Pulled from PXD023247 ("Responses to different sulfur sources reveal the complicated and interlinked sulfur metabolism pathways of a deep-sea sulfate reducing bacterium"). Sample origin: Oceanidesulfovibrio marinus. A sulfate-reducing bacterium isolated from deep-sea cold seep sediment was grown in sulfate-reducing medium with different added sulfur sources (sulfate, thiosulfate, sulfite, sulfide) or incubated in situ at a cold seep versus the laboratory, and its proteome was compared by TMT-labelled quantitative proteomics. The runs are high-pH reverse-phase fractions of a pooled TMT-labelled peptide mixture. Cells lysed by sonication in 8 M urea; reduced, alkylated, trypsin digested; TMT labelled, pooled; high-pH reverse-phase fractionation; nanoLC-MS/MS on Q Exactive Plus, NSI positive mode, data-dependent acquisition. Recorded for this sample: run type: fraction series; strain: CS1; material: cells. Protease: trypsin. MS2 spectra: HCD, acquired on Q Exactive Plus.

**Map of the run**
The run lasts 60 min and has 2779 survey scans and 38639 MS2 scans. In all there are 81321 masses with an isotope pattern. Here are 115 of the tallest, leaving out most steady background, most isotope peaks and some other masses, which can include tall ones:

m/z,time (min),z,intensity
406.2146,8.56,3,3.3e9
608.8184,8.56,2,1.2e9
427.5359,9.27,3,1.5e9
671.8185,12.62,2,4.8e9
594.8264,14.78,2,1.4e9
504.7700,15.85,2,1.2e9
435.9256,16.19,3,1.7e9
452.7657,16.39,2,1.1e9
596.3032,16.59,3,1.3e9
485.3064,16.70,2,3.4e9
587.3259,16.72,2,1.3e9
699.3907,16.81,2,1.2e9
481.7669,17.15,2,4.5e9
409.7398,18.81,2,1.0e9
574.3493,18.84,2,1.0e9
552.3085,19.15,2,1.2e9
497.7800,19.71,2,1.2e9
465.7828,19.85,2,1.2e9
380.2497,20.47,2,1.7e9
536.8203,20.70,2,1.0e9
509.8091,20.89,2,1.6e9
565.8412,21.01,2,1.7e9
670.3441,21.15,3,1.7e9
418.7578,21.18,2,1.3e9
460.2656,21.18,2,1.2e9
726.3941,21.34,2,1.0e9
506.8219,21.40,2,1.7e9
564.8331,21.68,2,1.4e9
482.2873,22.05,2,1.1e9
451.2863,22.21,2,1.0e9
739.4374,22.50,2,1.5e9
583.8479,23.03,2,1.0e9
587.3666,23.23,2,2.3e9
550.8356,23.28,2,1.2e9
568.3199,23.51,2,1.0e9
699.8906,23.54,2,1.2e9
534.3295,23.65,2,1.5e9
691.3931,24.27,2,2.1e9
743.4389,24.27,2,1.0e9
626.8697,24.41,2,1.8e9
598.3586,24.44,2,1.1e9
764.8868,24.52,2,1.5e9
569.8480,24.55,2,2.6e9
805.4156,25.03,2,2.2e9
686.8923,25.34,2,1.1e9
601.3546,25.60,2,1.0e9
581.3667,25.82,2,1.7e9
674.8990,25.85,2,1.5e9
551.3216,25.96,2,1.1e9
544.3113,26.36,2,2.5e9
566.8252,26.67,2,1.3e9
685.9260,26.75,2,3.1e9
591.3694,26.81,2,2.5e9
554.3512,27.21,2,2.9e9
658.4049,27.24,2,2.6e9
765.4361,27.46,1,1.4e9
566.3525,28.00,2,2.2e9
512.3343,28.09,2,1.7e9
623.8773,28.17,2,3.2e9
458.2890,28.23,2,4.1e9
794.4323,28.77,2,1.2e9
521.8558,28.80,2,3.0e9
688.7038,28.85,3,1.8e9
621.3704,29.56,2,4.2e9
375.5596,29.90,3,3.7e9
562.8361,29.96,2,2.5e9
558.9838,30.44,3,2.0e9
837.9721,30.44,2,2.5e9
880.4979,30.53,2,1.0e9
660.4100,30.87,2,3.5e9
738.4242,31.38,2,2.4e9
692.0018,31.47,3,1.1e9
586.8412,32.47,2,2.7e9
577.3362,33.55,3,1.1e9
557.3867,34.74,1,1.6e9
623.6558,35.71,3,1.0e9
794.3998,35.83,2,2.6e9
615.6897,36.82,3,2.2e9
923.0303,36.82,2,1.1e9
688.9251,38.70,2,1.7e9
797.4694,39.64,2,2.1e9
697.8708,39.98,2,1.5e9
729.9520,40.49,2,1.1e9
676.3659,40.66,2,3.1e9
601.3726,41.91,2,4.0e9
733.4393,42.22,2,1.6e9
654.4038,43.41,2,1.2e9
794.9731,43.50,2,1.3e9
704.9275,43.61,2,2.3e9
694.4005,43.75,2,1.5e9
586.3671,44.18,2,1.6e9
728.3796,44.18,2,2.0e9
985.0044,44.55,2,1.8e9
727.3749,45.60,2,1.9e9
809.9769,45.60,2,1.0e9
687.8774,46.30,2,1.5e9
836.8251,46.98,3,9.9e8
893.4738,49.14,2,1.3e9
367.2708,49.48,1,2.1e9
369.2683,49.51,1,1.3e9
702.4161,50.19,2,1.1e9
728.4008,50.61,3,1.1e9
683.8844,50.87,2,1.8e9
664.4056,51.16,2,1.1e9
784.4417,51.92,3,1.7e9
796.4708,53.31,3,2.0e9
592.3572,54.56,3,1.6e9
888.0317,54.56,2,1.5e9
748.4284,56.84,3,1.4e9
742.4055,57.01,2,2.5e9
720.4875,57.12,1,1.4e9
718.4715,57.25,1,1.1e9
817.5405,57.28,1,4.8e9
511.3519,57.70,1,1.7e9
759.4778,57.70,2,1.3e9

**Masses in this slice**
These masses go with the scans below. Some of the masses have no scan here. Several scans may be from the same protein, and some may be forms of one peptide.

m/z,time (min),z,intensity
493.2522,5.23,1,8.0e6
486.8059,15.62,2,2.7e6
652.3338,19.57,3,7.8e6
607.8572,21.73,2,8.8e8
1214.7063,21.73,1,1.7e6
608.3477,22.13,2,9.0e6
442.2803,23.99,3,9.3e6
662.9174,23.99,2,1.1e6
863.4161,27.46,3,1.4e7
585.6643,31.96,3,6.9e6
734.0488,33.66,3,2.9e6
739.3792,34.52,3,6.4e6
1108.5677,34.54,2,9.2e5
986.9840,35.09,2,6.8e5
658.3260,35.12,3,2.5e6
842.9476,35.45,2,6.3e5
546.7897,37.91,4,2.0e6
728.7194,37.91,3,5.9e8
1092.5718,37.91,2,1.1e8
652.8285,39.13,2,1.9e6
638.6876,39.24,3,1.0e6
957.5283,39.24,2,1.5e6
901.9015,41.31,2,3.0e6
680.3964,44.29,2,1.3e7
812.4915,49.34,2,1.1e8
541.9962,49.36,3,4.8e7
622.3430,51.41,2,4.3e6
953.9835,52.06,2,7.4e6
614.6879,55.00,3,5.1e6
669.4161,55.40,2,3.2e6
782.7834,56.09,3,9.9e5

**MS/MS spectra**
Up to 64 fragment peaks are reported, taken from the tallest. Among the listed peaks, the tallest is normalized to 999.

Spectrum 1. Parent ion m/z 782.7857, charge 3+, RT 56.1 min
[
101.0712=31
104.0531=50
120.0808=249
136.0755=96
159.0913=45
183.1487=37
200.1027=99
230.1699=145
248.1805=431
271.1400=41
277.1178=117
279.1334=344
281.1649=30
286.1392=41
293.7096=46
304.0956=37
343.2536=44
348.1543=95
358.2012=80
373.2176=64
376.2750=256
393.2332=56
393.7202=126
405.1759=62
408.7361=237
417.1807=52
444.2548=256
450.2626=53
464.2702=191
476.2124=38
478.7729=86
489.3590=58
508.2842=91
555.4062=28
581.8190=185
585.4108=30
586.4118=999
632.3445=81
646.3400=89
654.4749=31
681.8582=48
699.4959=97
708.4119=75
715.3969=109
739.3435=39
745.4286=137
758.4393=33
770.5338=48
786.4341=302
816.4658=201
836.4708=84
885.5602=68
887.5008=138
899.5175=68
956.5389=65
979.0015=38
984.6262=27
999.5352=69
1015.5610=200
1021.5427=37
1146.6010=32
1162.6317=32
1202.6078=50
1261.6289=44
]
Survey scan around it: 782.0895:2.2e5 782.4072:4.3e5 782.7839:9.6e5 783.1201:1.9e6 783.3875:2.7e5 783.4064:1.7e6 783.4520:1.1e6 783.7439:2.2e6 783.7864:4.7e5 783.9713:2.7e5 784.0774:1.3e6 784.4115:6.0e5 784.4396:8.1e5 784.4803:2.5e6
Potential peptides:
  [TMT6plex]-TSDVLAAQFEAVDAIPLK[TMT6plex] | high
From: C4-dicarboxylate ABC transporter (DQK91_02275, A0A6P1ZQB6)
Fragment annotation:
mz,ion
586.4118,y3
376.2750,y1
120.0808,immonium F
816.4658,b6
1015.5610,b8
230.1699,intact tag
887.5008,b7
745.4286,b5
699.4959,y4
348.1543,internal-FEA
632.3445,b4
885.5602,y6
956.5389,y16-NH3²⁺
405.1759,internal-QFE
489.3590,y2
770.5338,y5
293.7096,y3²⁺
271.1400,internal-AAQ
286.1392,internal-AVD
476.2124,internal-AQFE
1162.6317,b9
101.0712,immonium Q
984.6262,y7

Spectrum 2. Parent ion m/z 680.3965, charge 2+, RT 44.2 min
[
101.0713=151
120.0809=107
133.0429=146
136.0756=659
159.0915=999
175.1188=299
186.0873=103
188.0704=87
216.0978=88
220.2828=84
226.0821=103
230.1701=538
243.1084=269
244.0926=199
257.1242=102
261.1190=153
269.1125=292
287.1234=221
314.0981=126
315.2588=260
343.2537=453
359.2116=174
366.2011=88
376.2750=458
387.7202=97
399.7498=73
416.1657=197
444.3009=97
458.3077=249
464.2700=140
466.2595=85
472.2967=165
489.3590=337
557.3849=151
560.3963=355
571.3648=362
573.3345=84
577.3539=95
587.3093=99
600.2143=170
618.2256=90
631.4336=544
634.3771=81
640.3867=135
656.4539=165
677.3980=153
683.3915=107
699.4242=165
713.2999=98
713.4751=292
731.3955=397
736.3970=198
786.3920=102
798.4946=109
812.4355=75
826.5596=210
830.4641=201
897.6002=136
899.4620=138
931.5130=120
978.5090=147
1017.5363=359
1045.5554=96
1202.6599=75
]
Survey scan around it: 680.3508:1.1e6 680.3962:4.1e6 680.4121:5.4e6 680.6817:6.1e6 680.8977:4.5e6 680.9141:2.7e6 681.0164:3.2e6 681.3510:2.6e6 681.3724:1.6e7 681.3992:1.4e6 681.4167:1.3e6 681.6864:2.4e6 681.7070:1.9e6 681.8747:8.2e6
Potential peptides:
  [TMT6plex]-LPQDELFLR | fairly high
From: DNA 3'-5' helicase (DQK91_12975, A0A6P1ZIV5)
Fragment annotation:
mz,ion
230.1701,intact tag
343.2537,b1
1017.5363,y8
175.1188,y1
315.2588,a1
677.3980,y5
101.0713,immonium Q
683.3915,b4
120.0809,immonium F
812.4355,b5

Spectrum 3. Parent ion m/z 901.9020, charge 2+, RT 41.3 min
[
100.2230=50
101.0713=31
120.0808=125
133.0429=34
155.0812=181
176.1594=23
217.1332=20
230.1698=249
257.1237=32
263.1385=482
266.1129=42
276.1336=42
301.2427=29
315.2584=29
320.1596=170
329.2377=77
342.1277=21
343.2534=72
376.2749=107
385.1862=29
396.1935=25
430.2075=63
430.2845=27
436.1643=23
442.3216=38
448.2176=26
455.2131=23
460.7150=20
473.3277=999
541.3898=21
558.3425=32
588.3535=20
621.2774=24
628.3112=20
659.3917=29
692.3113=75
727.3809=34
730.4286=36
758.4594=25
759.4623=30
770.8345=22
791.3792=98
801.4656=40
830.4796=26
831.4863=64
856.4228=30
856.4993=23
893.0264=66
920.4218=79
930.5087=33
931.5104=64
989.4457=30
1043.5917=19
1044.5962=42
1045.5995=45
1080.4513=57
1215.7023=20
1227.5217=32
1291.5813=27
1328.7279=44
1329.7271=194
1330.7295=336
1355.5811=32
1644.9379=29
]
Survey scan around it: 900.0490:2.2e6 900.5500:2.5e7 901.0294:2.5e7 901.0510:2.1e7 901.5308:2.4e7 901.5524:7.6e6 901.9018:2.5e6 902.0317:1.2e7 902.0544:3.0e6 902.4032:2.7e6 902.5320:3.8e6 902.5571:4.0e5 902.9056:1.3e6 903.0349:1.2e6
Potential peptides:
  [TMT6plex]-DM[Oxidation]EAVEC[Carbamidomethyl]FQQGPF | high
From: C4-dicarboxylate ABC transporter (DQK91_02275, A0A6P1ZQB6)
Fragment annotation:
mz,ion
263.1385,y2
230.1698,intact tag
320.1596,y3
120.0808,immonium F
791.3792,b5
920.4218,b6
692.3113,b4
430.2075,y4-H2O
1080.4513,b7
727.3809,b5-CH4SO
133.0429,immonium C(cam)
1355.5811,b9
1227.5217,b8
101.0713,immonium Q
856.4228,b6-CH4SO
1291.5813,b9-CH4SO
448.2176,y4
621.2774,b3
436.1643,internal-C[Carbamidomethyl]FQ
628.3112,b4-CH4SO

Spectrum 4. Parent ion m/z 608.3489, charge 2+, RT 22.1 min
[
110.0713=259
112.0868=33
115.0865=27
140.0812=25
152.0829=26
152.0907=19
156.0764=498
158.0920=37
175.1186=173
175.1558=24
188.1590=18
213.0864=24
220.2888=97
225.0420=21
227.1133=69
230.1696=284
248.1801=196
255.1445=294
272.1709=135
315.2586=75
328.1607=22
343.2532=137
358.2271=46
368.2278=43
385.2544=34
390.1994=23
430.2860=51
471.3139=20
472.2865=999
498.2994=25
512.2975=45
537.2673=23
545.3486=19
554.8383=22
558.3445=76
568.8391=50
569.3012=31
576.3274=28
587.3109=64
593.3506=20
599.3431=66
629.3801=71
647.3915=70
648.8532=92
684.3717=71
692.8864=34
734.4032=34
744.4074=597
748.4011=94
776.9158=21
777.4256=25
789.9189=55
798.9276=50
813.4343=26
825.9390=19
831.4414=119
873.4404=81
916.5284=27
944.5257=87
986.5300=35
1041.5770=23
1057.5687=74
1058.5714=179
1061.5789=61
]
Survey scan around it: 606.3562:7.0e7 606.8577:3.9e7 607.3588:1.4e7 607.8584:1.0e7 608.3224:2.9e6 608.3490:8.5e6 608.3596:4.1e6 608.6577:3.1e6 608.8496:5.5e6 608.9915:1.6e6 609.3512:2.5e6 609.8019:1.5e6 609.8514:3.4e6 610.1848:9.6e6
Potential peptides:
  [TMT6plex]-QLSAN[Deamidated]SPLR | fairly high
  [TMT6plex]-QLSAN[Deamidated]SLPR | very low
From: C4-dicarboxylate ABC transporter (DQK91_02275, A0A6P1ZQB6)
Fragment annotation for the leading candidate:
mz,ion
472.2865,y4
744.4074,b5
230.1696,intact tag
175.1186,y1
831.4414,b6
558.3445,b3
629.3801,b4
599.3431,prec-H2O²⁺
587.3109,y5
358.2271,b1
368.2278,y3-NH3
158.0920,y1-NH3
385.2544,y3
112.0868,immonium R-NH3
569.3012,y5-H2O
813.4343,b6-H2O
1041.5770,b8
471.3139,b2

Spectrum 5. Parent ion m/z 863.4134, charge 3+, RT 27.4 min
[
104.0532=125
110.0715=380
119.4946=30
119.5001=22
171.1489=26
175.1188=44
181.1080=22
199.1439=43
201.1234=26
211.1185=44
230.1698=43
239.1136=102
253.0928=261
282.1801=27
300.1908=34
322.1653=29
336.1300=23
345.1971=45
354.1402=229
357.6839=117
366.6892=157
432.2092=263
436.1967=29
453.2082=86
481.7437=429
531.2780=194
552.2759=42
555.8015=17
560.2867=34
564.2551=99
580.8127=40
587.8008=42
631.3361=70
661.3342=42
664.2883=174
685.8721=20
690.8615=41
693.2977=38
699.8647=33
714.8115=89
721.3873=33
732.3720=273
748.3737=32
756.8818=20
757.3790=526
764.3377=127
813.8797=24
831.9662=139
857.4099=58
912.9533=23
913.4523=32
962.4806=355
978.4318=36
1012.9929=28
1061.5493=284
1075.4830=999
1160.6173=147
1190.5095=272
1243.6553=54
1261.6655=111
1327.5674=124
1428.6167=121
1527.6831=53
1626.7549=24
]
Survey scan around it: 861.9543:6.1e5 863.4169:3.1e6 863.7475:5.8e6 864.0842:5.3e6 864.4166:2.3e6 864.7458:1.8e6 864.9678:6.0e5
Potential peptides:
  [TMT6plex]-DSQTAMVVVTHDPDVAEQC[Carbamidomethyl]TR | high
From: ABC transporter ATP-binding protein (DQK91_13215, A0A6P1ZG65)
Fragment annotation:
mz,ion
1075.4830,y9
757.3790,b12²⁺
110.0715,immonium H
962.4806,b7
1061.5493,b8
732.3720,b5
1190.5095,y10
432.2092,y7²⁺
253.0928,internal-HD
354.1402,internal-THD
664.2883,y11²⁺
1160.6173,b9
764.3377,y6
104.0532,immonium M
1327.5674,y11
1428.6167,y12
1261.6655,b10
239.1136,internal-TH
564.2551,y4
714.8115,y12²⁺
453.2082,internal-VTHD
857.4099,prec-H2O³⁺
1243.6553,b10-H2O
1527.6831,y13
345.1971,b1
211.1185,internal-TH-CO
175.1188,y1
230.1698,intact tag
199.1439,internal-VV
661.3342,b4
690.8615,b11-H2O²⁺
693.2977,y5
978.4318,y8
560.2867,b3
300.1908,internal-VVT
699.8647,b11²⁺
913.4523,b15²⁺ isotope
748.3737,b12-H2O²⁺
436.1967,y3
1012.9929,b17²⁺
282.1801,internal-VVT-H2O
171.1489,internal-VV-CO
201.1234,internal-VT
813.8797,y14²⁺
1626.7549,y14
912.9533,b15²⁺
336.1300,internal-THD-H2O

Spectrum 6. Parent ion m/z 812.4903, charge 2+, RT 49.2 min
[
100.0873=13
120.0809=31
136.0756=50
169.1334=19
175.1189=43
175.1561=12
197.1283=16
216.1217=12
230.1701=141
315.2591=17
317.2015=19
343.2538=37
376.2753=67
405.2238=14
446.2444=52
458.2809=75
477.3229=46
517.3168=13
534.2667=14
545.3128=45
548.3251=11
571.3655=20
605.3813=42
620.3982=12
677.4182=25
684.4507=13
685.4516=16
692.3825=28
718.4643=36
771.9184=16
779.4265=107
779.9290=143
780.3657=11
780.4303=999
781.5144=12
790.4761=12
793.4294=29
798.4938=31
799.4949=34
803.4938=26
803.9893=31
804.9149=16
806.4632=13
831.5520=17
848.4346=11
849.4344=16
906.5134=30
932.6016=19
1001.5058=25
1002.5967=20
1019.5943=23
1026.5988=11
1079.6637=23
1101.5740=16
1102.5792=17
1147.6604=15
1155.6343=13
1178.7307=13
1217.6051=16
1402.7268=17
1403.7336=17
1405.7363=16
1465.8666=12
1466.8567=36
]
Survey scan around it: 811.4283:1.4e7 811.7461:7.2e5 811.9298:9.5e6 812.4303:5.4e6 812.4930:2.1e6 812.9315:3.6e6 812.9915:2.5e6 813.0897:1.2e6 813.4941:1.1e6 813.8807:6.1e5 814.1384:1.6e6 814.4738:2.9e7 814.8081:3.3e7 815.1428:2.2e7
Potential peptides:
  [TMT6plex]-SEVFTLLQTK[TMT6plex] | high
From: C4-dicarboxylate ABC transporter (DQK91_02275, A0A6P1ZQB6)
Fragment annotation:
mz,ion
230.1701,intact tag
376.2753,y1
446.2444,b2
477.3229,y2
545.3128,b3
605.3813,y3
718.4643,y4
120.0809,immonium F
906.5134,b6
793.4294,b5
692.3825,b4
1019.5943,b7
1079.6637,y7
317.2015,b1
932.6016,y6
831.5520,y5
1147.6604,b8
517.3168,a3
1178.7307,y8

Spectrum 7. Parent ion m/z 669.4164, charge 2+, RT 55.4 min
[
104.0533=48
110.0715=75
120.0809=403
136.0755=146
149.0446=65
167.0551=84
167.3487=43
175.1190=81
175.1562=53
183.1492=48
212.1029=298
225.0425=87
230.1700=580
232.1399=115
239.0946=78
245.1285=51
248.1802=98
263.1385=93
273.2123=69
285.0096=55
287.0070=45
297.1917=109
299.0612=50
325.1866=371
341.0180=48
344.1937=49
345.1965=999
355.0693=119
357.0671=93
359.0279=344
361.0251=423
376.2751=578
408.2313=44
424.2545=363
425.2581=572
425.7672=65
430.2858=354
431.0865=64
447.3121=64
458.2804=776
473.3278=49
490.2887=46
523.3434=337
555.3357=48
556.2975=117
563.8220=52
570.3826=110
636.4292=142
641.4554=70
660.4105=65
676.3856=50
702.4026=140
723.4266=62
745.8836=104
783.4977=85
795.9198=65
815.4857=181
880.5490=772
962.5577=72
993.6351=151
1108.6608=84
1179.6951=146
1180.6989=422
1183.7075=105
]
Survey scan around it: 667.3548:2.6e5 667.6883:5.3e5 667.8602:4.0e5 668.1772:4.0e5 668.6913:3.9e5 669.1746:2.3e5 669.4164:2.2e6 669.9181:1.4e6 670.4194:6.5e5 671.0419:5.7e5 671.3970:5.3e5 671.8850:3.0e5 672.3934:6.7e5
Potential peptides:
  [TMT6plex]-DLPFLFK[TMT6plex] | high
From: C4-dicarboxylate ABC transporter (DQK91_02275, A0A6P1ZQB6)
Fragment annotation:
mz,ion
345.1965,b1
458.2804,b2
880.5490,y5
230.1700,intact tag
376.2751,y1
120.0809,immonium F
430.2858,a2
523.3434,y2
815.4857,b5
993.6351,y6
636.4292,y3
702.4026,b4
783.4977,y4
962.5577,b6
660.4105,prec-H2O²⁺
245.1285,internal-PF
555.3357,b3
408.2313,internal-FLF

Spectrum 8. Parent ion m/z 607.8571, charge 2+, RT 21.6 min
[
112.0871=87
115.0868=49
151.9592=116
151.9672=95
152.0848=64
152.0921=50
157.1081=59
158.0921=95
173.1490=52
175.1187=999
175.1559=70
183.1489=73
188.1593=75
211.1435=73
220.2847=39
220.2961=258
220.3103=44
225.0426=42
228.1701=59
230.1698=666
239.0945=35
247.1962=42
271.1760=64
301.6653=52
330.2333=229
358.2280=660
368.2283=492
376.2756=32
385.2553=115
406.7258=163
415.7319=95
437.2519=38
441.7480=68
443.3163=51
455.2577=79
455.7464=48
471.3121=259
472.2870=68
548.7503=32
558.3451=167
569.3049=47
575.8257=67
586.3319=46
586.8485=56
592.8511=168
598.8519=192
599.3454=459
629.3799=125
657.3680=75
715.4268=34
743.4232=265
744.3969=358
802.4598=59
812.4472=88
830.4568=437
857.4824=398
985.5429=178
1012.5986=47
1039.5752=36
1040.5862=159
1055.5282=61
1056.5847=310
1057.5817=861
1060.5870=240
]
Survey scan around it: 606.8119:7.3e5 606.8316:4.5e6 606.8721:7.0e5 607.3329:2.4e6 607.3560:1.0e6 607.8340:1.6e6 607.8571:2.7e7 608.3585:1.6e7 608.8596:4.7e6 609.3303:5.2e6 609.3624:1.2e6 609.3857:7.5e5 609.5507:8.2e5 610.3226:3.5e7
Against scan 4, this peptide measures about 0.98 Da lighter. Shared peaks include scan 4's b1, b2, b3, b4, y1, y3 and y4. Shifted by that mass: that scan's b5 to 743.4232, b6 to 830.4568, b8 to 1040.5862, y5 to 586.3319.
Potential peptides:
  [TMT6plex]-QLSANSPLR | high
From: C4-dicarboxylate ABC transporter (DQK91_02275, A0A6P1ZQB6)
Fragment annotation:
mz,ion
175.1187,y1
230.1698,intact tag
358.2280,b1
368.2283,y3-NH3
599.3454,prec-NH3²⁺
830.4568,b6
857.4824,y8
744.3969,y7
743.4232,b5
471.3121,b2
330.2333,a1
598.8519,prec-H2O²⁺
558.3451,b3
1040.5862,b8
629.3799,b4
385.2553,y3
158.0921,y1-NH3
812.4472,b6-H2O
112.0871,immonium R-NH3
455.2577,y4-NH3
657.3680,y6
183.1489,internal-PL-CO
211.1435,internal-PL
472.2870,y4
271.1760,y2-NH3
802.4598,a6
157.1081,y1-H2O
443.3163,a2
1012.5986,a8
569.3049,y5-NH3
586.3319,y5
715.4268,a5

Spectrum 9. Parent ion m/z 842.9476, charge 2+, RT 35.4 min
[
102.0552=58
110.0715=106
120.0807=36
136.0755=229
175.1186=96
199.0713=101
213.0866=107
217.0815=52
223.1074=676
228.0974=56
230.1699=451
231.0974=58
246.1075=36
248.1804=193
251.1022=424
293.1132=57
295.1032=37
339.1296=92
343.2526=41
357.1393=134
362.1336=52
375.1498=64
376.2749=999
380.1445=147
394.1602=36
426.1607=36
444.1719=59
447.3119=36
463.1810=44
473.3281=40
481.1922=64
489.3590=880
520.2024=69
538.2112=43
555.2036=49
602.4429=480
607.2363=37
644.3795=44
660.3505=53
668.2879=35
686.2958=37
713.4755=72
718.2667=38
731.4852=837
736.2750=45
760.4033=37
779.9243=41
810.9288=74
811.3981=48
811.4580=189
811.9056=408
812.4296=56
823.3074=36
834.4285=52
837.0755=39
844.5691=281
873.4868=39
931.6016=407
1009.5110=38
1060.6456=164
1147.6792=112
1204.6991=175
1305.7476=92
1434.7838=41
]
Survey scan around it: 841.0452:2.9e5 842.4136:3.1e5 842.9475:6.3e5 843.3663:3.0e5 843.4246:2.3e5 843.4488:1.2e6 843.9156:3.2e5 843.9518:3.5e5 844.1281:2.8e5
Potential peptides:
  SYETGSESIEILK[TMT6plex] | high
From: ABC transporter ATP-binding protein (DQK91_13215, A0A6P1ZG65)
Fragment annotation:
mz,ion
376.2749,y1
489.3590,y2
731.4852,y4
223.1074,a2
602.4429,y3
230.1699,intact tag
251.1022,b2
931.6016,y6
844.5691,y5
136.0755,immonium Y
1204.6991,y9
1060.6456,y7
380.1445,b3
1147.6792,y8
213.0866,internal-ET-H2O
199.0713,internal-SE-H2O
1305.7476,y10
713.4755,y4-H2O
520.2024,b5-H2O
375.1498,internal-ETGS
481.1922,b4
231.0974,internal-ET
102.0552,immonium E
293.1132,internal-YE
228.0974,internal-TGS-H2O
362.1336,b3-H2O
217.0815,internal-SE
834.4285,prec-NH3²⁺
736.2750,b7-H2O
463.1810,b4-H2O
538.2112,b5
1434.7838,y11
607.2363,b6-H2O
394.1602,internal-YET
246.1075,internal-TGS
823.3074,b8-H2O

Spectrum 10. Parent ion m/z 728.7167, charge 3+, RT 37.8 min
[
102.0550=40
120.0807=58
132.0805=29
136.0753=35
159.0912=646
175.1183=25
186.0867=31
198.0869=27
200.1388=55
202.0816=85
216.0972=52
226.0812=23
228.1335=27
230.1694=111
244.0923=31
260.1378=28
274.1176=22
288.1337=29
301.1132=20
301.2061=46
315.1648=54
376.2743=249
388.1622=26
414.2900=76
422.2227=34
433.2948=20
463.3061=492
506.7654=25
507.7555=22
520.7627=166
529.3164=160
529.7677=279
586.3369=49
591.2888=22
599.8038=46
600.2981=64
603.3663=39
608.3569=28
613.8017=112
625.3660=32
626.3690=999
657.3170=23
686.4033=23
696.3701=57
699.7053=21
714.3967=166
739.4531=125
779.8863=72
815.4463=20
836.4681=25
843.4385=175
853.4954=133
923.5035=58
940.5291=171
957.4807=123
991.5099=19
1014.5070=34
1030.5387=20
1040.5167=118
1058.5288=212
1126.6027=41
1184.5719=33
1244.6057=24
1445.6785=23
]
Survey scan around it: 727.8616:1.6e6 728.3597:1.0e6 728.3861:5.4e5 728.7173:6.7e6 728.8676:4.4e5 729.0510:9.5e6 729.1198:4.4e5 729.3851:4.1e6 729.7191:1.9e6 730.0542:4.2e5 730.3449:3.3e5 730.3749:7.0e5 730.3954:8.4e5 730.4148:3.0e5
Potential peptides:
  [TMT6plex]-AIDGQENTWSNIYSK[TMT6plex] | high
From: C4-dicarboxylate ABC transporter (DQK91_02275, A0A6P1ZQB6)
Fragment annotation:
mz,ion
626.3690,y3
159.0912,immonium W
463.3061,y2
376.2743,y1
1058.5288,b8
843.4385,b6
940.5291,y6
714.3967,b5
529.3164,b3
853.4954,y5
739.4531,y4
957.4807,b7
1040.5167,b8-H2O
230.1694,intact tag
202.0816,internal-SN
414.2900,b2
923.5035,y6-NH3
200.1388,internal-NI-CO
315.1648,internal-SNI
216.0972,internal-NT
586.3369,b4
301.2061,b1
1126.6027,y7
102.0550,immonium E
136.0753,immonium Y
244.0923,internal-EN
186.0867,internal-GQ
288.1337,internal-TW
608.3569,y3-H2O
260.1378,internal-TW-CO
228.1335,internal-NI
198.0869,internal-NT-H2O
388.1622,internal-WSN
836.4681,y5-NH3
1244.6057,b9
226.0812,internal-EN-H2O
1445.6785,b11
686.4033,a5
274.1176,internal-WS
301.1132,internal-DGQ
1030.5387,a8
815.4463,a6

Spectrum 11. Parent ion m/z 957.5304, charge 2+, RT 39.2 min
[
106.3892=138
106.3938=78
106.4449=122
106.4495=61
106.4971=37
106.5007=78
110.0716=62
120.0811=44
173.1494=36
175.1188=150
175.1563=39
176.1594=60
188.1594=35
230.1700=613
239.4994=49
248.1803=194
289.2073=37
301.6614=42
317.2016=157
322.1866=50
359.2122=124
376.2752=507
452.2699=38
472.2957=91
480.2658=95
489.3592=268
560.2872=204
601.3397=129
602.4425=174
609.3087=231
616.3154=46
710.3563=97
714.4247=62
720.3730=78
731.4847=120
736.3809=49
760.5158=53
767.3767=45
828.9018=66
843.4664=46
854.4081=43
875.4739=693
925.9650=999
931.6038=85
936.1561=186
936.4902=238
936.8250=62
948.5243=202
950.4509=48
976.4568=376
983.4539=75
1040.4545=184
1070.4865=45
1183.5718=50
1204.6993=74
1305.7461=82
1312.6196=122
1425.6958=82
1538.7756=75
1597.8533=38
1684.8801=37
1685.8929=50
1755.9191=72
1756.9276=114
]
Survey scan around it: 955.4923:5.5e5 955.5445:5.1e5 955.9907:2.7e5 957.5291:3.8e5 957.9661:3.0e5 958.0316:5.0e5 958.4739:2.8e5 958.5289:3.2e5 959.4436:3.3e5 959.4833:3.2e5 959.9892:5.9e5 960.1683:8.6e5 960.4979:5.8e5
Against scan 9, the neutral mass is about 229.17 Da heavier. Recurring here: that scan's y1, y2, y3, y4, y6, y9 and y10. Shifted by that mass: scan 9's b2 to 480.2658, b3 to 609.3087, b4 to 710.3563, b5 to 767.3767.
Potential peptides:
  [TMT6plex]-SYETGSESIEILK[TMT6plex] | high
From: ABC transporter ATP-binding protein (DQK91_13215, A0A6P1ZG65)
Fragment annotation:
mz,ion
230.1700,intact tag
376.2752,y1
489.3592,y2
609.3087,b3
948.5243,prec-H2O²⁺
602.4425,y3
317.2016,b1
1312.6196,b10
731.4847,y4
710.3563,b4
480.2658,b2
931.6038,y6
1305.7461,y10
1425.6958,b11
1538.7756,b12
983.4539,b7
1204.6993,y9
1183.5718,b9
1070.4865,b8
767.3767,b5
854.4081,b6
452.2699,a2
1597.8533,y12
289.2073,a1

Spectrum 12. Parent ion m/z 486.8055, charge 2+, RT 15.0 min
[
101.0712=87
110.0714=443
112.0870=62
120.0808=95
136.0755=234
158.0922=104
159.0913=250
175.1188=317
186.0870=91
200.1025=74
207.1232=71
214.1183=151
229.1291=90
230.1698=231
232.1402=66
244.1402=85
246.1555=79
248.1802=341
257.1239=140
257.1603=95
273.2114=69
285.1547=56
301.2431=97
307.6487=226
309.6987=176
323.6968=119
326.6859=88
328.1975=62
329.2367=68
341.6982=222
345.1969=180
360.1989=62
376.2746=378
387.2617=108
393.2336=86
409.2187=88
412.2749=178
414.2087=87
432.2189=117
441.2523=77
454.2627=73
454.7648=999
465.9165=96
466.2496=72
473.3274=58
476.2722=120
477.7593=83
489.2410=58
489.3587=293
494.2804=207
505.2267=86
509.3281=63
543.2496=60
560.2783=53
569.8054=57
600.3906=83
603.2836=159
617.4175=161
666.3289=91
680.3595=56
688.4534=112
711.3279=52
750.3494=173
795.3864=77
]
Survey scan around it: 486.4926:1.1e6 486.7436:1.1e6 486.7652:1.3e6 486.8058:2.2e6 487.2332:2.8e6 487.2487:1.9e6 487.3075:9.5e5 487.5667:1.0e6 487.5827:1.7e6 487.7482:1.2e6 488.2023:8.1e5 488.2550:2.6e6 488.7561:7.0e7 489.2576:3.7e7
Potential peptides: none found

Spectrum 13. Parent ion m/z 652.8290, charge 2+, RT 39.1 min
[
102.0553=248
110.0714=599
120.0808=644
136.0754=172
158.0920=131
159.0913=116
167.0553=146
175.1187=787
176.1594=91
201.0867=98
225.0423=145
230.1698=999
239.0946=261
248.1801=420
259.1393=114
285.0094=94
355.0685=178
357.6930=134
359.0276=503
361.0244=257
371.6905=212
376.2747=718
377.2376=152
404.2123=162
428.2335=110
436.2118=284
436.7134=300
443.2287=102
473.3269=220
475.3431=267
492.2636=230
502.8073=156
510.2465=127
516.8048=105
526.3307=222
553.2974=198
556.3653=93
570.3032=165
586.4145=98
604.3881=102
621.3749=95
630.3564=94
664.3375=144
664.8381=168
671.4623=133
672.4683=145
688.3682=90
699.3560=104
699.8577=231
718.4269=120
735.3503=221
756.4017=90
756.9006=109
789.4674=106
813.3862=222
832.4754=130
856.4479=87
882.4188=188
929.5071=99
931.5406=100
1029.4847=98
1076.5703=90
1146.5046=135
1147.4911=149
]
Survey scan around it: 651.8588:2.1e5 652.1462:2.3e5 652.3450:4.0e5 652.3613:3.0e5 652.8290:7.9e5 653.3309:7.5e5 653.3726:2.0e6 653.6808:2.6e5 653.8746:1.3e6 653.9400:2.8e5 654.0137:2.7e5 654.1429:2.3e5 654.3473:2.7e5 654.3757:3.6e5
Potential peptides:
  [TMT6plex]-FN[Deamidated]NEFFTR | high
From: DNA 3'-5' helicase (DQK91_12975, A0A6P1ZIV5)
Fragment annotation:
mz,ion
230.1698,intact tag
175.1187,y1
120.0808,immonium F
102.0553,immonium E
492.2636,b2
813.3862,y6
735.3503,b4
882.4188,b5
570.3032,y4
377.2376,b1
158.0920,y1-NH3
259.1393,y2-NH3
1029.4847,b6

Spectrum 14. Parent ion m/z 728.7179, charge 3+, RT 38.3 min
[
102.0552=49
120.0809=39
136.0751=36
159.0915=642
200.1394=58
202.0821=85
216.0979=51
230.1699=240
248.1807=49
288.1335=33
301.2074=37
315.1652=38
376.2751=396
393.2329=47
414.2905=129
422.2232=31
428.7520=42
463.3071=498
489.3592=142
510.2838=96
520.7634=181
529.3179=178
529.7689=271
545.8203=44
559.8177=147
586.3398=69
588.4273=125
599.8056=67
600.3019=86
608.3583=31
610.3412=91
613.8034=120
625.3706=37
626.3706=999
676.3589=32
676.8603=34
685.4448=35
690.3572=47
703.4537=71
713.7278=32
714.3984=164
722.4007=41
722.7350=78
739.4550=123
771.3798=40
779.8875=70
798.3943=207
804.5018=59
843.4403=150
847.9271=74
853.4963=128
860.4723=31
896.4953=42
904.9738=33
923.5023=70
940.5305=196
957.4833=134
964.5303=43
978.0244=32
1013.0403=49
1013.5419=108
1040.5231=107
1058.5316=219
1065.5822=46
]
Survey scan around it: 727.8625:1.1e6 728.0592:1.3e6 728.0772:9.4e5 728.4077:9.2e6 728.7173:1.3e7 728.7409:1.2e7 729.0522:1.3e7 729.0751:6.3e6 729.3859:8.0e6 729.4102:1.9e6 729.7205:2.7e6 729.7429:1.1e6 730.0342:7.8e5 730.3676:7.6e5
Same precursor as scan 10. Shared peaks include scan 10's b7, b8, y1, y2, y3, y4, y5 and y6.
Potential peptides:
  [TMT6plex]-AIDGQENTWSNIYSK[TMT6plex] | high
From: C4-dicarboxylate ABC transporter (DQK91_02275, A0A6P1ZQB6)
Fragment annotation:
mz,ion
626.3706,y3
159.0915,immonium W
463.3071,y2
376.2751,y1
230.1699,intact tag
1058.5316,b8
940.5305,y6
529.3179,b3
714.3984,b5
843.4403,b6
957.4833,b7
414.2905,b2
853.4963,y5
739.4550,y4
1040.5231,b8-H2O
202.0821,internal-SN
923.5023,y6-NH3
586.3398,b4
216.0979,internal-NT
102.0552,immonium E
315.1652,internal-SNI
301.2074,b1
136.0751,immonium Y
288.1335,internal-TW
608.3583,y3-H2O

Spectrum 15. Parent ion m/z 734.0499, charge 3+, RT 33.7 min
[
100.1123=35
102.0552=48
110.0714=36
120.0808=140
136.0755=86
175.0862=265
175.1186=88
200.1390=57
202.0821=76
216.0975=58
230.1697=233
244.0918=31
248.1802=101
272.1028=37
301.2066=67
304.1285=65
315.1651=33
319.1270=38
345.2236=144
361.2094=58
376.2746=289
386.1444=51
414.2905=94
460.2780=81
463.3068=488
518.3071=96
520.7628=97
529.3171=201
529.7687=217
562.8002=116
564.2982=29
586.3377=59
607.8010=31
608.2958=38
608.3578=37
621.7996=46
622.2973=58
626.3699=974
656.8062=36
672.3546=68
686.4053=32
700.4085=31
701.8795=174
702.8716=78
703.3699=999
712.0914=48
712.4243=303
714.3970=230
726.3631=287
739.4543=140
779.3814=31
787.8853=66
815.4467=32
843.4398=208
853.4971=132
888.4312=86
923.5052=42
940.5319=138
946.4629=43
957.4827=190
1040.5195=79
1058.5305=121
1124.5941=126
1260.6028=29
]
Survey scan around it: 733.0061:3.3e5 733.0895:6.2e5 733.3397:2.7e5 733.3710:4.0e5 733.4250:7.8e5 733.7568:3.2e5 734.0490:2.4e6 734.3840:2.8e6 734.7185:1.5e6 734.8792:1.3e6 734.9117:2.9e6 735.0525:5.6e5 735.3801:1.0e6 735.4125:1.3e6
Against scan 14, this peptide measures about 16.00 Da heavier. Recurring here: that scan's b7, b8, y1, y2, y3, y4, y5 and y6.
Potential peptides:
  [TMT6plex]-AIDGQENTW[Oxidation]SNIYSK[TMT6plex] | fairly high
From: C4-dicarboxylate ABC transporter (DQK91_02275, A0A6P1ZQB6)
Fragment annotation:
mz,ion
626.3699,y3
463.3068,y2
376.2746,y1
230.1697,intact tag
714.3970,b5
843.4398,b6
529.3171,b3
957.4827,b7
739.4543,y4
940.5319,y6
853.4971,y5
1124.5941,y7-H2O
1058.5305,b8
562.8002,y7-H2O²⁺
414.2905,b2
136.0755,immonium Y
1040.5195,b8-H2O
202.0821,internal-SN
301.2066,b1
304.1285,internal-TW[Oxidation]
586.3377,b4
216.0975,internal-NT
102.0552,immonium E
923.5052,y6-NH3
608.3578,y3-H2O
315.1651,internal-SNI
686.4053,a5
815.4467,a6
244.0918,internal-EN
1260.6028,b9

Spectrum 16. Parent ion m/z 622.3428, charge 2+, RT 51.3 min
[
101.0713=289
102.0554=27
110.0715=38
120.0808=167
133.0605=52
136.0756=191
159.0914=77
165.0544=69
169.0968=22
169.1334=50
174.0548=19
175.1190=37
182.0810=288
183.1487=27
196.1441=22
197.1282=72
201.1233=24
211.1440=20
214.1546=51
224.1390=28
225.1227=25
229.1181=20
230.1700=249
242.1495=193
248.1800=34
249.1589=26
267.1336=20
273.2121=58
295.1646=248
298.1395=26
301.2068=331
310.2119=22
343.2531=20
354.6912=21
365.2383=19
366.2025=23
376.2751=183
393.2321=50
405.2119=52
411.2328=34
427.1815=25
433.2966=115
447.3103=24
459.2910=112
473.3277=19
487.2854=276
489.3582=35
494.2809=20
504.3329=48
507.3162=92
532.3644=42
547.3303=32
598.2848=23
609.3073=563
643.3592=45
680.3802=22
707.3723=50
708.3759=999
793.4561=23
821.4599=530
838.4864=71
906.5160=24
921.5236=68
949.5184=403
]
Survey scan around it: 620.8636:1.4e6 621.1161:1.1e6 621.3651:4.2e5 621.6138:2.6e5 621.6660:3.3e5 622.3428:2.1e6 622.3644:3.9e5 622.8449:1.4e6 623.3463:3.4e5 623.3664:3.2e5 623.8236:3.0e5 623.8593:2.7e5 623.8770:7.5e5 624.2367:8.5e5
Potential peptides:
  [TMT6plex]-YTDVLQLY | high
From: C4-dicarboxylate ABC transporter (DQK91_02275, A0A6P1ZQB6)
Fragment annotation:
mz,ion
708.3759,b4
609.3073,b3
821.4599,b5
949.5184,b6
101.0713,immonium Q
182.0810,y1
230.1700,intact tag
295.1646,y2
242.1495,internal-LQ
136.0756,immonium Y
921.5236,a6
405.2119,y3-H2O
214.1546,internal-LQ-CO
393.2321,b1
680.3802,a4
494.2809,b2
365.2383,a1

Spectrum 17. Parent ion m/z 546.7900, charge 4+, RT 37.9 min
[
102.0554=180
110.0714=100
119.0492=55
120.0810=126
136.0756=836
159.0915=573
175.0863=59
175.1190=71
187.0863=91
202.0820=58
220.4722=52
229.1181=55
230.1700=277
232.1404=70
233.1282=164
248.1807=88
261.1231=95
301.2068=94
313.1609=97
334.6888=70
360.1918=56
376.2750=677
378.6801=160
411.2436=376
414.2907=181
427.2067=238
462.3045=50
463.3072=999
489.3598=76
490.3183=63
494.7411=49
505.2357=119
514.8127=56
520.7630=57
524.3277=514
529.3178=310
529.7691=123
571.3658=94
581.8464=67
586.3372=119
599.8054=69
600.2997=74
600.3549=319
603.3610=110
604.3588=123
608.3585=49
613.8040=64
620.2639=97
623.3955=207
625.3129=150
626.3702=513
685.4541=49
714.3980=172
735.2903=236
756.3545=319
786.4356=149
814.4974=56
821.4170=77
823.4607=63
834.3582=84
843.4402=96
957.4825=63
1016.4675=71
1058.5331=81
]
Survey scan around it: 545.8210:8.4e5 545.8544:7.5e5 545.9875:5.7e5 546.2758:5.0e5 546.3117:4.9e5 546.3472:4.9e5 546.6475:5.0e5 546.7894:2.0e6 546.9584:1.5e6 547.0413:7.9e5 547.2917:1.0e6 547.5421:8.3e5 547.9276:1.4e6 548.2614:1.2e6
Same neutral mass as scan 14, in a different charge state and at about the same time. Recurring here: scan 14's b4, b5, b6, b7, b8, y1, y2 and y3.
Potential peptides:
  [TMT6plex]-AIDGQENTWSNIYSK[TMT6plex] | high
From: C4-dicarboxylate ABC transporter (DQK91_02275, A0A6P1ZQB6)
Fragment annotation:
mz,ion
463.3072,y2
136.0756,immonium Y
376.2750,y1
159.0915,immonium W
626.3702,y3
529.3178,b3
230.1700,intact tag
414.2907,b2
102.0554,immonium E
714.3980,b5
586.3372,b4
843.4402,b6
301.2068,b1
1058.5331,b8
957.4825,b7
202.0820,internal-SN
229.1181,internal-ID
608.3585,y3-H2O

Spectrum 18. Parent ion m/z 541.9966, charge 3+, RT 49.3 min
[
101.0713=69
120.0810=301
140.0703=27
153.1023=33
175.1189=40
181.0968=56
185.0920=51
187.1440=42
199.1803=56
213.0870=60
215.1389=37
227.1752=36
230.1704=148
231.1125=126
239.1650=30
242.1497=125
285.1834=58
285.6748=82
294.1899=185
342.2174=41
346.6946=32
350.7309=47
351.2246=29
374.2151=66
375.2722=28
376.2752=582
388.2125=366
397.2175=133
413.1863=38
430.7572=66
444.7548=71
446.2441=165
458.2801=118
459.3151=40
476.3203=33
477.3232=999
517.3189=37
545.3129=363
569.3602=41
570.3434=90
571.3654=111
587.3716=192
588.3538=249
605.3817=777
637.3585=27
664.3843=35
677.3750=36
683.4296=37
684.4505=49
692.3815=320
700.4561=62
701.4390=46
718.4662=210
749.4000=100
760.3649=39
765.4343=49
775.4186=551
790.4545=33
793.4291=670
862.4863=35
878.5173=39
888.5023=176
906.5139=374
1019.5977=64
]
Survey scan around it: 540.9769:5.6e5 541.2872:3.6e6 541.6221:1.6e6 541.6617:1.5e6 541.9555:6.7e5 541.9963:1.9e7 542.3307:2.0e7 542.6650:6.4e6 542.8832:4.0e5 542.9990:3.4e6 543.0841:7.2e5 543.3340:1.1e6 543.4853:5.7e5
The same neutral mass as scan 6, at another charge and at about the same time. Recurring here: scan 6's b4, b5, b6, b7, y1, y2, y3 and y4.
Potential peptides:
  [TMT6plex]-SEVFTLLQTK[TMT6plex] | high
From: C4-dicarboxylate ABC transporter (DQK91_02275, A0A6P1ZQB6)
Fragment annotation:
mz,ion
477.3232,y2
605.3817,y3
793.4291,b5
376.2752,y1
775.4186,b5-H2O
906.5139,b6
545.3129,b3
692.3815,b4
120.0810,immonium F
588.3538,y3-NH3
718.4662,y4
587.3716,y3-H2O
294.1899,y3-H2O²⁺
888.5023,b6-H2O
446.2441,b2
230.1704,intact tag
242.1497,internal-LQ
101.0713,immonium Q
1019.5977,b7
700.4561,y4-H2O
199.1803,internal-LL-CO
765.4343,a5
350.7309,y4-H2O²⁺
701.4390,y4-NH3
187.1440,internal-TL-CO
459.3151,y2-H2O
878.5173,a6
517.3189,a3
215.1389,internal-TL
227.1752,internal-LL
664.3843,a4
239.1650,y2²⁺
351.2246,y4-NH3²⁺

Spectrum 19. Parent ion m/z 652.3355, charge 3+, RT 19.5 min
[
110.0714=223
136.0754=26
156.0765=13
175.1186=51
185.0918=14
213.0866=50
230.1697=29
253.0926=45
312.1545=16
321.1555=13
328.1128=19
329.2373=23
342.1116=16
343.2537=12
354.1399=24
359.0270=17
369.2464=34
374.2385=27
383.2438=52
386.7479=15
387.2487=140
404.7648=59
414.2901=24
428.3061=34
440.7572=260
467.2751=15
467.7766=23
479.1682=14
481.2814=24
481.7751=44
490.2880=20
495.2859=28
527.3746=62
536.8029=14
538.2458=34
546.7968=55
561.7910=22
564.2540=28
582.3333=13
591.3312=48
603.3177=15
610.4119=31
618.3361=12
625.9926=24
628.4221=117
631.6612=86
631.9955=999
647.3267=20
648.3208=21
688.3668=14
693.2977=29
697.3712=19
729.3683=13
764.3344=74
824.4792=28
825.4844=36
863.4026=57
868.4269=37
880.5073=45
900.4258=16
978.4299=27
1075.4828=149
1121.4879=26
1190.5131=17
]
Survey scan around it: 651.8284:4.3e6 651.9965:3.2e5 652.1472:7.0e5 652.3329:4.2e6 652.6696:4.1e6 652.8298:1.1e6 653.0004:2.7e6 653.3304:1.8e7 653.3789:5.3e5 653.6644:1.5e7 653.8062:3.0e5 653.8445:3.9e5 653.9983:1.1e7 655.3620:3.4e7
Relative to scan 5, the neutral mass is about 633.23 Da lighter. The peaks in common include scan 5's y1, y4, y5, y6, y8, y9 and y10. Moved by the same mass, divided by the ion's charge: scan 5's b7 to 329.2373 (b1 here), b8 to 428.3061 (b2 here), b9 to 527.3746 (b3 here), b10 to 628.4221 (b4 here), b11²⁺ to 383.2438 (b5²⁺ here).
Potential peptides:
  [TMT6plex]-VVVTHDPDVAEQC[Carbamidomethyl]TR | high
From: ABC transporter ATP-binding protein (DQK91_13215, A0A6P1ZG65)
Fragment annotation:
mz,ion
440.7572,b6²⁺
110.0714,immonium H
1075.4828,y9
628.4221,b4
764.3344,y6
527.3746,b3
863.4026,y7
546.7968,b8²⁺
383.2438,b5²⁺
175.1186,y1
880.5073,b6
428.3061,b2
538.2458,y9²⁺
610.4119,b4-H2O
230.1697,intact tag
693.2977,y5
564.2540,y4
978.4299,y8
374.2385,b5-H2O²⁺
354.1399,internal-THD
329.2373,b1
328.1128,internal-DPD
1190.5131,y10
312.1545,internal-PDV

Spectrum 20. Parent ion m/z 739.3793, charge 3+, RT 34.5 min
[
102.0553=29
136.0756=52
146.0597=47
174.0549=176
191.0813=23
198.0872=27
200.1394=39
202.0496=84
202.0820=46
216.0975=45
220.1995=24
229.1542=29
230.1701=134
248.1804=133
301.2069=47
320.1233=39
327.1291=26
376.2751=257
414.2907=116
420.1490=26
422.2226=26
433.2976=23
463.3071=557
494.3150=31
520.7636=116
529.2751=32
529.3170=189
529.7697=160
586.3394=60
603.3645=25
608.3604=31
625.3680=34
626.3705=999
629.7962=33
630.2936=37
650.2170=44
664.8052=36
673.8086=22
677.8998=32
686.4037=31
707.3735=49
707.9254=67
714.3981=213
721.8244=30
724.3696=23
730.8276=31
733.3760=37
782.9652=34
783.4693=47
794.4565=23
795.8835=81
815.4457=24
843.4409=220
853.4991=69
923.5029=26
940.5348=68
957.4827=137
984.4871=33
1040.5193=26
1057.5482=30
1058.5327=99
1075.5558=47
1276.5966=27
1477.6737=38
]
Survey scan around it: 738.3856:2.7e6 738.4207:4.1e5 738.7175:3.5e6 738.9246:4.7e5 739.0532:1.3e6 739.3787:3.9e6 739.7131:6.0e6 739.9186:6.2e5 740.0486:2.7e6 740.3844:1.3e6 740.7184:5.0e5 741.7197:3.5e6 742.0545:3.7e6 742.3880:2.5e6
Relative to scan 14, the neutral mass is about 31.98 Da heavier. The peaks in common include that scan's b6, b7, b8, y1, y2, y3, y5 and y6.
Potential peptides:
  [TMT6plex]-AIDGQENTW[Dioxidation]SNIYSK[TMT6plex] | fairly high
From: C4-dicarboxylate ABC transporter (DQK91_02275, A0A6P1ZQB6)
Fragment annotation:
mz,ion
626.3705,y3
463.3071,y2
376.2751,y1
843.4409,b6
714.3981,b5
529.3170,b3
957.4827,b7
230.1701,intact tag
414.2907,b2
1058.5327,b8
853.4991,y5
940.5348,y6
586.3394,b4
136.0756,immonium Y
301.2069,b1
202.0820,internal-SN
216.0975,internal-NT
320.1233,internal-TW[Dioxidation]
1477.6737,b11
733.3760,prec-H2O³⁺
686.4037,a5
608.3604,y3-H2O
102.0553,immonium E
1276.5966,b9
198.0872,internal-NT-H2O
923.5029,y6-NH3
1040.5193,b8-H2O
420.1490,internal-W[Dioxidation]SN
815.4457,a6

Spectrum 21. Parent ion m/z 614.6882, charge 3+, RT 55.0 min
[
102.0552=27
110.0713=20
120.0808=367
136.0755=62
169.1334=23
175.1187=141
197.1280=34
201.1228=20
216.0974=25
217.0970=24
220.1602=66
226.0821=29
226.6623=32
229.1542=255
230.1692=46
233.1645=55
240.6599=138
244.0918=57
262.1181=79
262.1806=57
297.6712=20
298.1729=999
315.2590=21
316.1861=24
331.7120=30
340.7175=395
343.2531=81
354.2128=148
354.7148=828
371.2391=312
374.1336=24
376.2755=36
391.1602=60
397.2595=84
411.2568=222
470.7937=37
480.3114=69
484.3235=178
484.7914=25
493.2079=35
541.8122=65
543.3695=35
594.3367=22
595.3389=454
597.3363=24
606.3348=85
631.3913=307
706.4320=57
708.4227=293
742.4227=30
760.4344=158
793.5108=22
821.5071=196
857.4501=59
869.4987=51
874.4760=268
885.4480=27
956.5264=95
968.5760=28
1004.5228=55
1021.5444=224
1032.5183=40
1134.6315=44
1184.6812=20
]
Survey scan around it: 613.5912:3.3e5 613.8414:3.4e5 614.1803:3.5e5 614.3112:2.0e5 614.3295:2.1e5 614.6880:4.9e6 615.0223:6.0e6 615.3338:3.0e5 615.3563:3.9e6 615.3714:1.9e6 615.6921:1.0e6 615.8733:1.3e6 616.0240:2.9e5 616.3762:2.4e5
Potential peptides:
  [TMT6plex]-LHDLLFNEFLPVR | high
From: DNA 3'-5' helicase (DQK91_12975, A0A6P1ZIV5)
Fragment annotation:
mz,ion
298.1729,b3²⁺
354.7148,b4²⁺
595.3389,b3
120.0808,immonium F
371.2391,y3
631.3913,y5
708.4227,b4
874.4760,y7
1021.5444,y8
411.2568,b5²⁺
821.5071,b5
484.3235,y4
760.4344,y6
354.2128,y3-NH3
175.1187,y1
240.6599,b2²⁺
606.3348,b8²⁺
343.2531,b1
262.1181,internal-FN
480.3114,b2
541.8122,b7²⁺
391.1602,internal-FNE
857.4501,y7-NH3
244.0918,internal-NE
1004.5228,y8-NH3
230.1692,intact tag
1134.6315,y9
197.1280,internal-PV
742.4227,y6-H2O
226.0821,internal-NE-H2O
968.5760,b6
102.0552,immonium E
216.0974,internal-NE-CO
484.7914,b6²⁺
169.1334,internal-PV-CO
793.5108,a5
315.2590,a1
110.0713,immonium H

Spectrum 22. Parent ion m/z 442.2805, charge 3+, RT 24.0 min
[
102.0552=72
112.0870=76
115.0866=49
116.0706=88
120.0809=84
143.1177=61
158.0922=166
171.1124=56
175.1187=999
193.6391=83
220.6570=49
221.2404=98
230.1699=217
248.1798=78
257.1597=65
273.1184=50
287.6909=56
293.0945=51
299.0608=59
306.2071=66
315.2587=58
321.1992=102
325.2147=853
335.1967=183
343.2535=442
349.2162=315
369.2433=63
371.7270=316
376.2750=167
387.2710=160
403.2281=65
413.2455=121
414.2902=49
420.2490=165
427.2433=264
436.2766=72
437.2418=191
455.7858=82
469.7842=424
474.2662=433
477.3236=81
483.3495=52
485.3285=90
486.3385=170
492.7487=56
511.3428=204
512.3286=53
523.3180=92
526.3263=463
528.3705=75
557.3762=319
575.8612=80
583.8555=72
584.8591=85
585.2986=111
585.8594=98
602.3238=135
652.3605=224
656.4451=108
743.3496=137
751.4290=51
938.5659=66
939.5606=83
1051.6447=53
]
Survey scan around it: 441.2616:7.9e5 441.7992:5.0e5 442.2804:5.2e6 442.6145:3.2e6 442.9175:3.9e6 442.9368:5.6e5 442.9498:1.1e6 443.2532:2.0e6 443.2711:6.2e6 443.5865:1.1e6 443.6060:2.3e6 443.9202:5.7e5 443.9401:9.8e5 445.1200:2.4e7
Potential peptides:
  [TMT6plex]-RPGEVAVLVR | high
From: DNA 3'-5' helicase (DQK91_12975, A0A6P1ZIV5)
Fragment annotation:
mz,ion
175.1187,y1
526.3263,b8²⁺
469.7842,b7²⁺
557.3762,y5
652.3605,b4-NH3
230.1699,intact tag
335.1967,b4²⁺
486.3385,y4
158.0922,y1-NH3
420.2490,b6²⁺
387.2710,y3
413.2455,y8-NH3²⁺
656.4451,y6
523.3180,b3-NH3
193.6391,b1²⁺
939.5606,y9
575.8612,b9²⁺
112.0870,immonium R-NH3
436.2766,prec-H2O³⁺
102.0552,immonium E
938.5659,b7
257.1597,y2-NH3
143.1177,internal-VA-CO
171.1124,internal-VA
1051.6447,b8
751.4290,b5-NH3

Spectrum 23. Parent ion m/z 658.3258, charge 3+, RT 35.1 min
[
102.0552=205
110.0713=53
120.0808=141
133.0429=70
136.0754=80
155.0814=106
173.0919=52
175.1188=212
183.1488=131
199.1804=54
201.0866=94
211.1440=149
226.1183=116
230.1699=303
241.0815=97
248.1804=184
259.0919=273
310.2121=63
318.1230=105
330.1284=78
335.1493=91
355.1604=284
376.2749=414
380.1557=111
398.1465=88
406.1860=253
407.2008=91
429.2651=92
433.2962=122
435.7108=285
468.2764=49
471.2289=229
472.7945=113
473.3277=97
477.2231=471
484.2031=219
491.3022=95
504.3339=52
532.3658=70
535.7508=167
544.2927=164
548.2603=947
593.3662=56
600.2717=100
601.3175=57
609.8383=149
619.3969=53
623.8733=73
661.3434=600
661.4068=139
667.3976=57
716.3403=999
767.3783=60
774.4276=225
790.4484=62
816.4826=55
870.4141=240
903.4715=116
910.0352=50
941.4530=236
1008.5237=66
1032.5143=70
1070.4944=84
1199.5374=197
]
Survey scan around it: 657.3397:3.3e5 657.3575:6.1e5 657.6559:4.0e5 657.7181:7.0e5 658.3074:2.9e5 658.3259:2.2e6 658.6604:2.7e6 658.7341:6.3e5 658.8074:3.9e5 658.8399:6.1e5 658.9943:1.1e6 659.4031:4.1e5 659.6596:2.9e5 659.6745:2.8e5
Potential peptides:
  [TMT6plex]-AQN[Deamidated]GDPGAEELIAAAC[Carbamidomethyl]R | high
From: DNA 3'-5' helicase (DQK91_12975, A0A6P1ZIV5)
Fragment annotation:
mz,ion
716.3403,b5
548.2603,y5
661.3434,y6
477.2231,y4
230.1699,intact tag
355.1604,internal-PGAE
259.0919,internal-EE
406.1860,y3
870.4141,b7
941.4530,b8
774.4276,y7
484.2031,internal-PGAEE
175.1188,y1
102.0552,immonium E
1199.5374,b10
544.2927,b3
226.1183,internal-PGA
903.4715,y8
155.0814,internal-PG
318.1230,y2-NH3
241.0815,internal-EE-H2O
201.0866,internal-AE
429.2651,b2
335.1493,y2
1070.4944,b9
330.1284,internal-AEE
133.0429,immonium C(cam)
1032.5143,y9
601.3175,b4
173.0919,internal-AE-CO

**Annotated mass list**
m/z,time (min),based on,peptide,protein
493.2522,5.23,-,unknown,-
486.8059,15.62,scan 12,unknown,-
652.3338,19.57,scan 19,[TMT6plex]-VVVTHDPDVAEQC[Carbamidomethyl]TR,ABC transporter ATP-binding protein (A0A6P1ZG65)
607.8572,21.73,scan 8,[TMT6plex]-QLSANSPLR,C4-dicarboxylate ABC transporter (A0A6P1ZQB6)
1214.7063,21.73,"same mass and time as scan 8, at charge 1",[TMT6plex]-QLSANSPLR,C4-dicarboxylate ABC transporter (A0A6P1ZQB6)
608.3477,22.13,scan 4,[TMT6plex]-QLSAN[Deamidated]SPLR,C4-dicarboxylate ABC transporter (A0A6P1ZQB6)
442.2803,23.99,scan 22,[TMT6plex]-RPGEVAVLVR,DNA 3'-5' helicase (A0A6P1ZIV5)
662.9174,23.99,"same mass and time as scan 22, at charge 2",[TMT6plex]-RPGEVAVLVR,DNA 3'-5' helicase (A0A6P1ZIV5)
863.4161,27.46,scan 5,[TMT6plex]-DSQTAMVVVTHDPDVAEQC[Carbamidomethyl]TR,ABC transporter ATP-binding protein (A0A6P1ZG65)
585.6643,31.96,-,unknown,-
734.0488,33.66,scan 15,[TMT6plex]-AIDGQENTW[Oxidation]SNIYSK[TMT6plex],C4-dicarboxylate ABC transporter (A0A6P1ZQB6)
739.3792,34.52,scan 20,[TMT6plex]-AIDGQENTW[Dioxidation]SNIYSK[TMT6plex],C4-dicarboxylate ABC transporter (A0A6P1ZQB6)
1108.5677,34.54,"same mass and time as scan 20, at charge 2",[TMT6plex]-AIDGQENTW[Dioxidation]SNIYSK[TMT6plex],C4-dicarboxylate ABC transporter (A0A6P1ZQB6)
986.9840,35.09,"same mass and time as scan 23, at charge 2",[TMT6plex]-AQN[Deamidated]GDPGAEELIAAAC[Carbamidomethyl]R,DNA 3'-5' helicase (A0A6P1ZIV5)
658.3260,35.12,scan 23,[TMT6plex]-AQN[Deamidated]GDPGAEELIAAAC[Carbamidomethyl]R,DNA 3'-5' helicase (A0A6P1ZIV5)
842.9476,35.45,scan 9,SYETGSESIEILK[TMT6plex],ABC transporter ATP-binding protein (A0A6P1ZG65)
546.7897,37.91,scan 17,[TMT6plex]-AIDGQENTWSNIYSK[TMT6plex],C4-dicarboxylate ABC transporter (A0A6P1ZQB6)
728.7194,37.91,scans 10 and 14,[TMT6plex]-AIDGQENTWSNIYSK[TMT6plex],C4-dicarboxylate ABC transporter (A0A6P1ZQB6)
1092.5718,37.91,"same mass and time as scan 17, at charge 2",[TMT6plex]-AIDGQENTWSNIYSK[TMT6plex],C4-dicarboxylate ABC transporter (A0A6P1ZQB6)
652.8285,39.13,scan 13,[TMT6plex]-FN[Deamidated]NEFFTR,DNA 3'-5' helicase (A0A6P1ZIV5)
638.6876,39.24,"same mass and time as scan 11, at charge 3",[TMT6plex]-SYETGSESIEILK[TMT6plex],ABC transporter ATP-binding protein (A0A6P1ZG65)
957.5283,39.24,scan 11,[TMT6plex]-SYETGSESIEILK[TMT6plex],ABC transporter ATP-binding protein (A0A6P1ZG65)
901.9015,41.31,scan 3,[TMT6plex]-DM[Oxidation]EAVEC[Carbamidomethyl]FQQGPF,C4-dicarboxylate ABC transporter (A0A6P1ZQB6)
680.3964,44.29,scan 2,[TMT6plex]-LPQDELFLR,DNA 3'-5' helicase (A0A6P1ZIV5)
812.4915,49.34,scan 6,[TMT6plex]-SEVFTLLQTK[TMT6plex],C4-dicarboxylate ABC transporter (A0A6P1ZQB6)
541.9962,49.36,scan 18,[TMT6plex]-SEVFTLLQTK[TMT6plex],C4-dicarboxylate ABC transporter (A0A6P1ZQB6)
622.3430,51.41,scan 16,[TMT6plex]-YTDVLQLY,C4-dicarboxylate ABC transporter (A0A6P1ZQB6)
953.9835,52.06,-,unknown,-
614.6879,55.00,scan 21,[TMT6plex]-LHDLLFNEFLPVR,DNA 3'-5' helicase (A0A6P1ZIV5)
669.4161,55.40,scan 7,[TMT6plex]-DLPFLFK[TMT6plex],C4-dicarboxylate ABC transporter (A0A6P1ZQB6)
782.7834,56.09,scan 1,[TMT6plex]-TSDVLAAQFEAVDAIPLK[TMT6plex],C4-dicarboxylate ABC transporter (A0A6P1ZQB6)

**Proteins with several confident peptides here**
- Scans 1, 3, 4, 6, 7, 8, 10, 14, 15, 16, 17, 18 and 20: 7 peptides of C4-dicarboxylate ABC transporter (DQK91_02275, A0A6P1ZQB6). These scans cover residues 99-126, 151-159, 173-190 and 194-218 of its 330 residues.
- Scans 2, 13, 21, 22 and 23: 5 peptides of DNA 3'-5' helicase (DQK91_12975, A0A6P1ZIV5). These scans cover residues 156-172, 459-466, 539-561 and 694-702 of its 1079 residues.
- Scans 5, 9, 11 and 19: 3 peptides of ABC transporter ATP-binding protein (DQK91_13215, A0A6P1ZG65). These scans cover residues 13-25 and 193-213 of its 225 residues.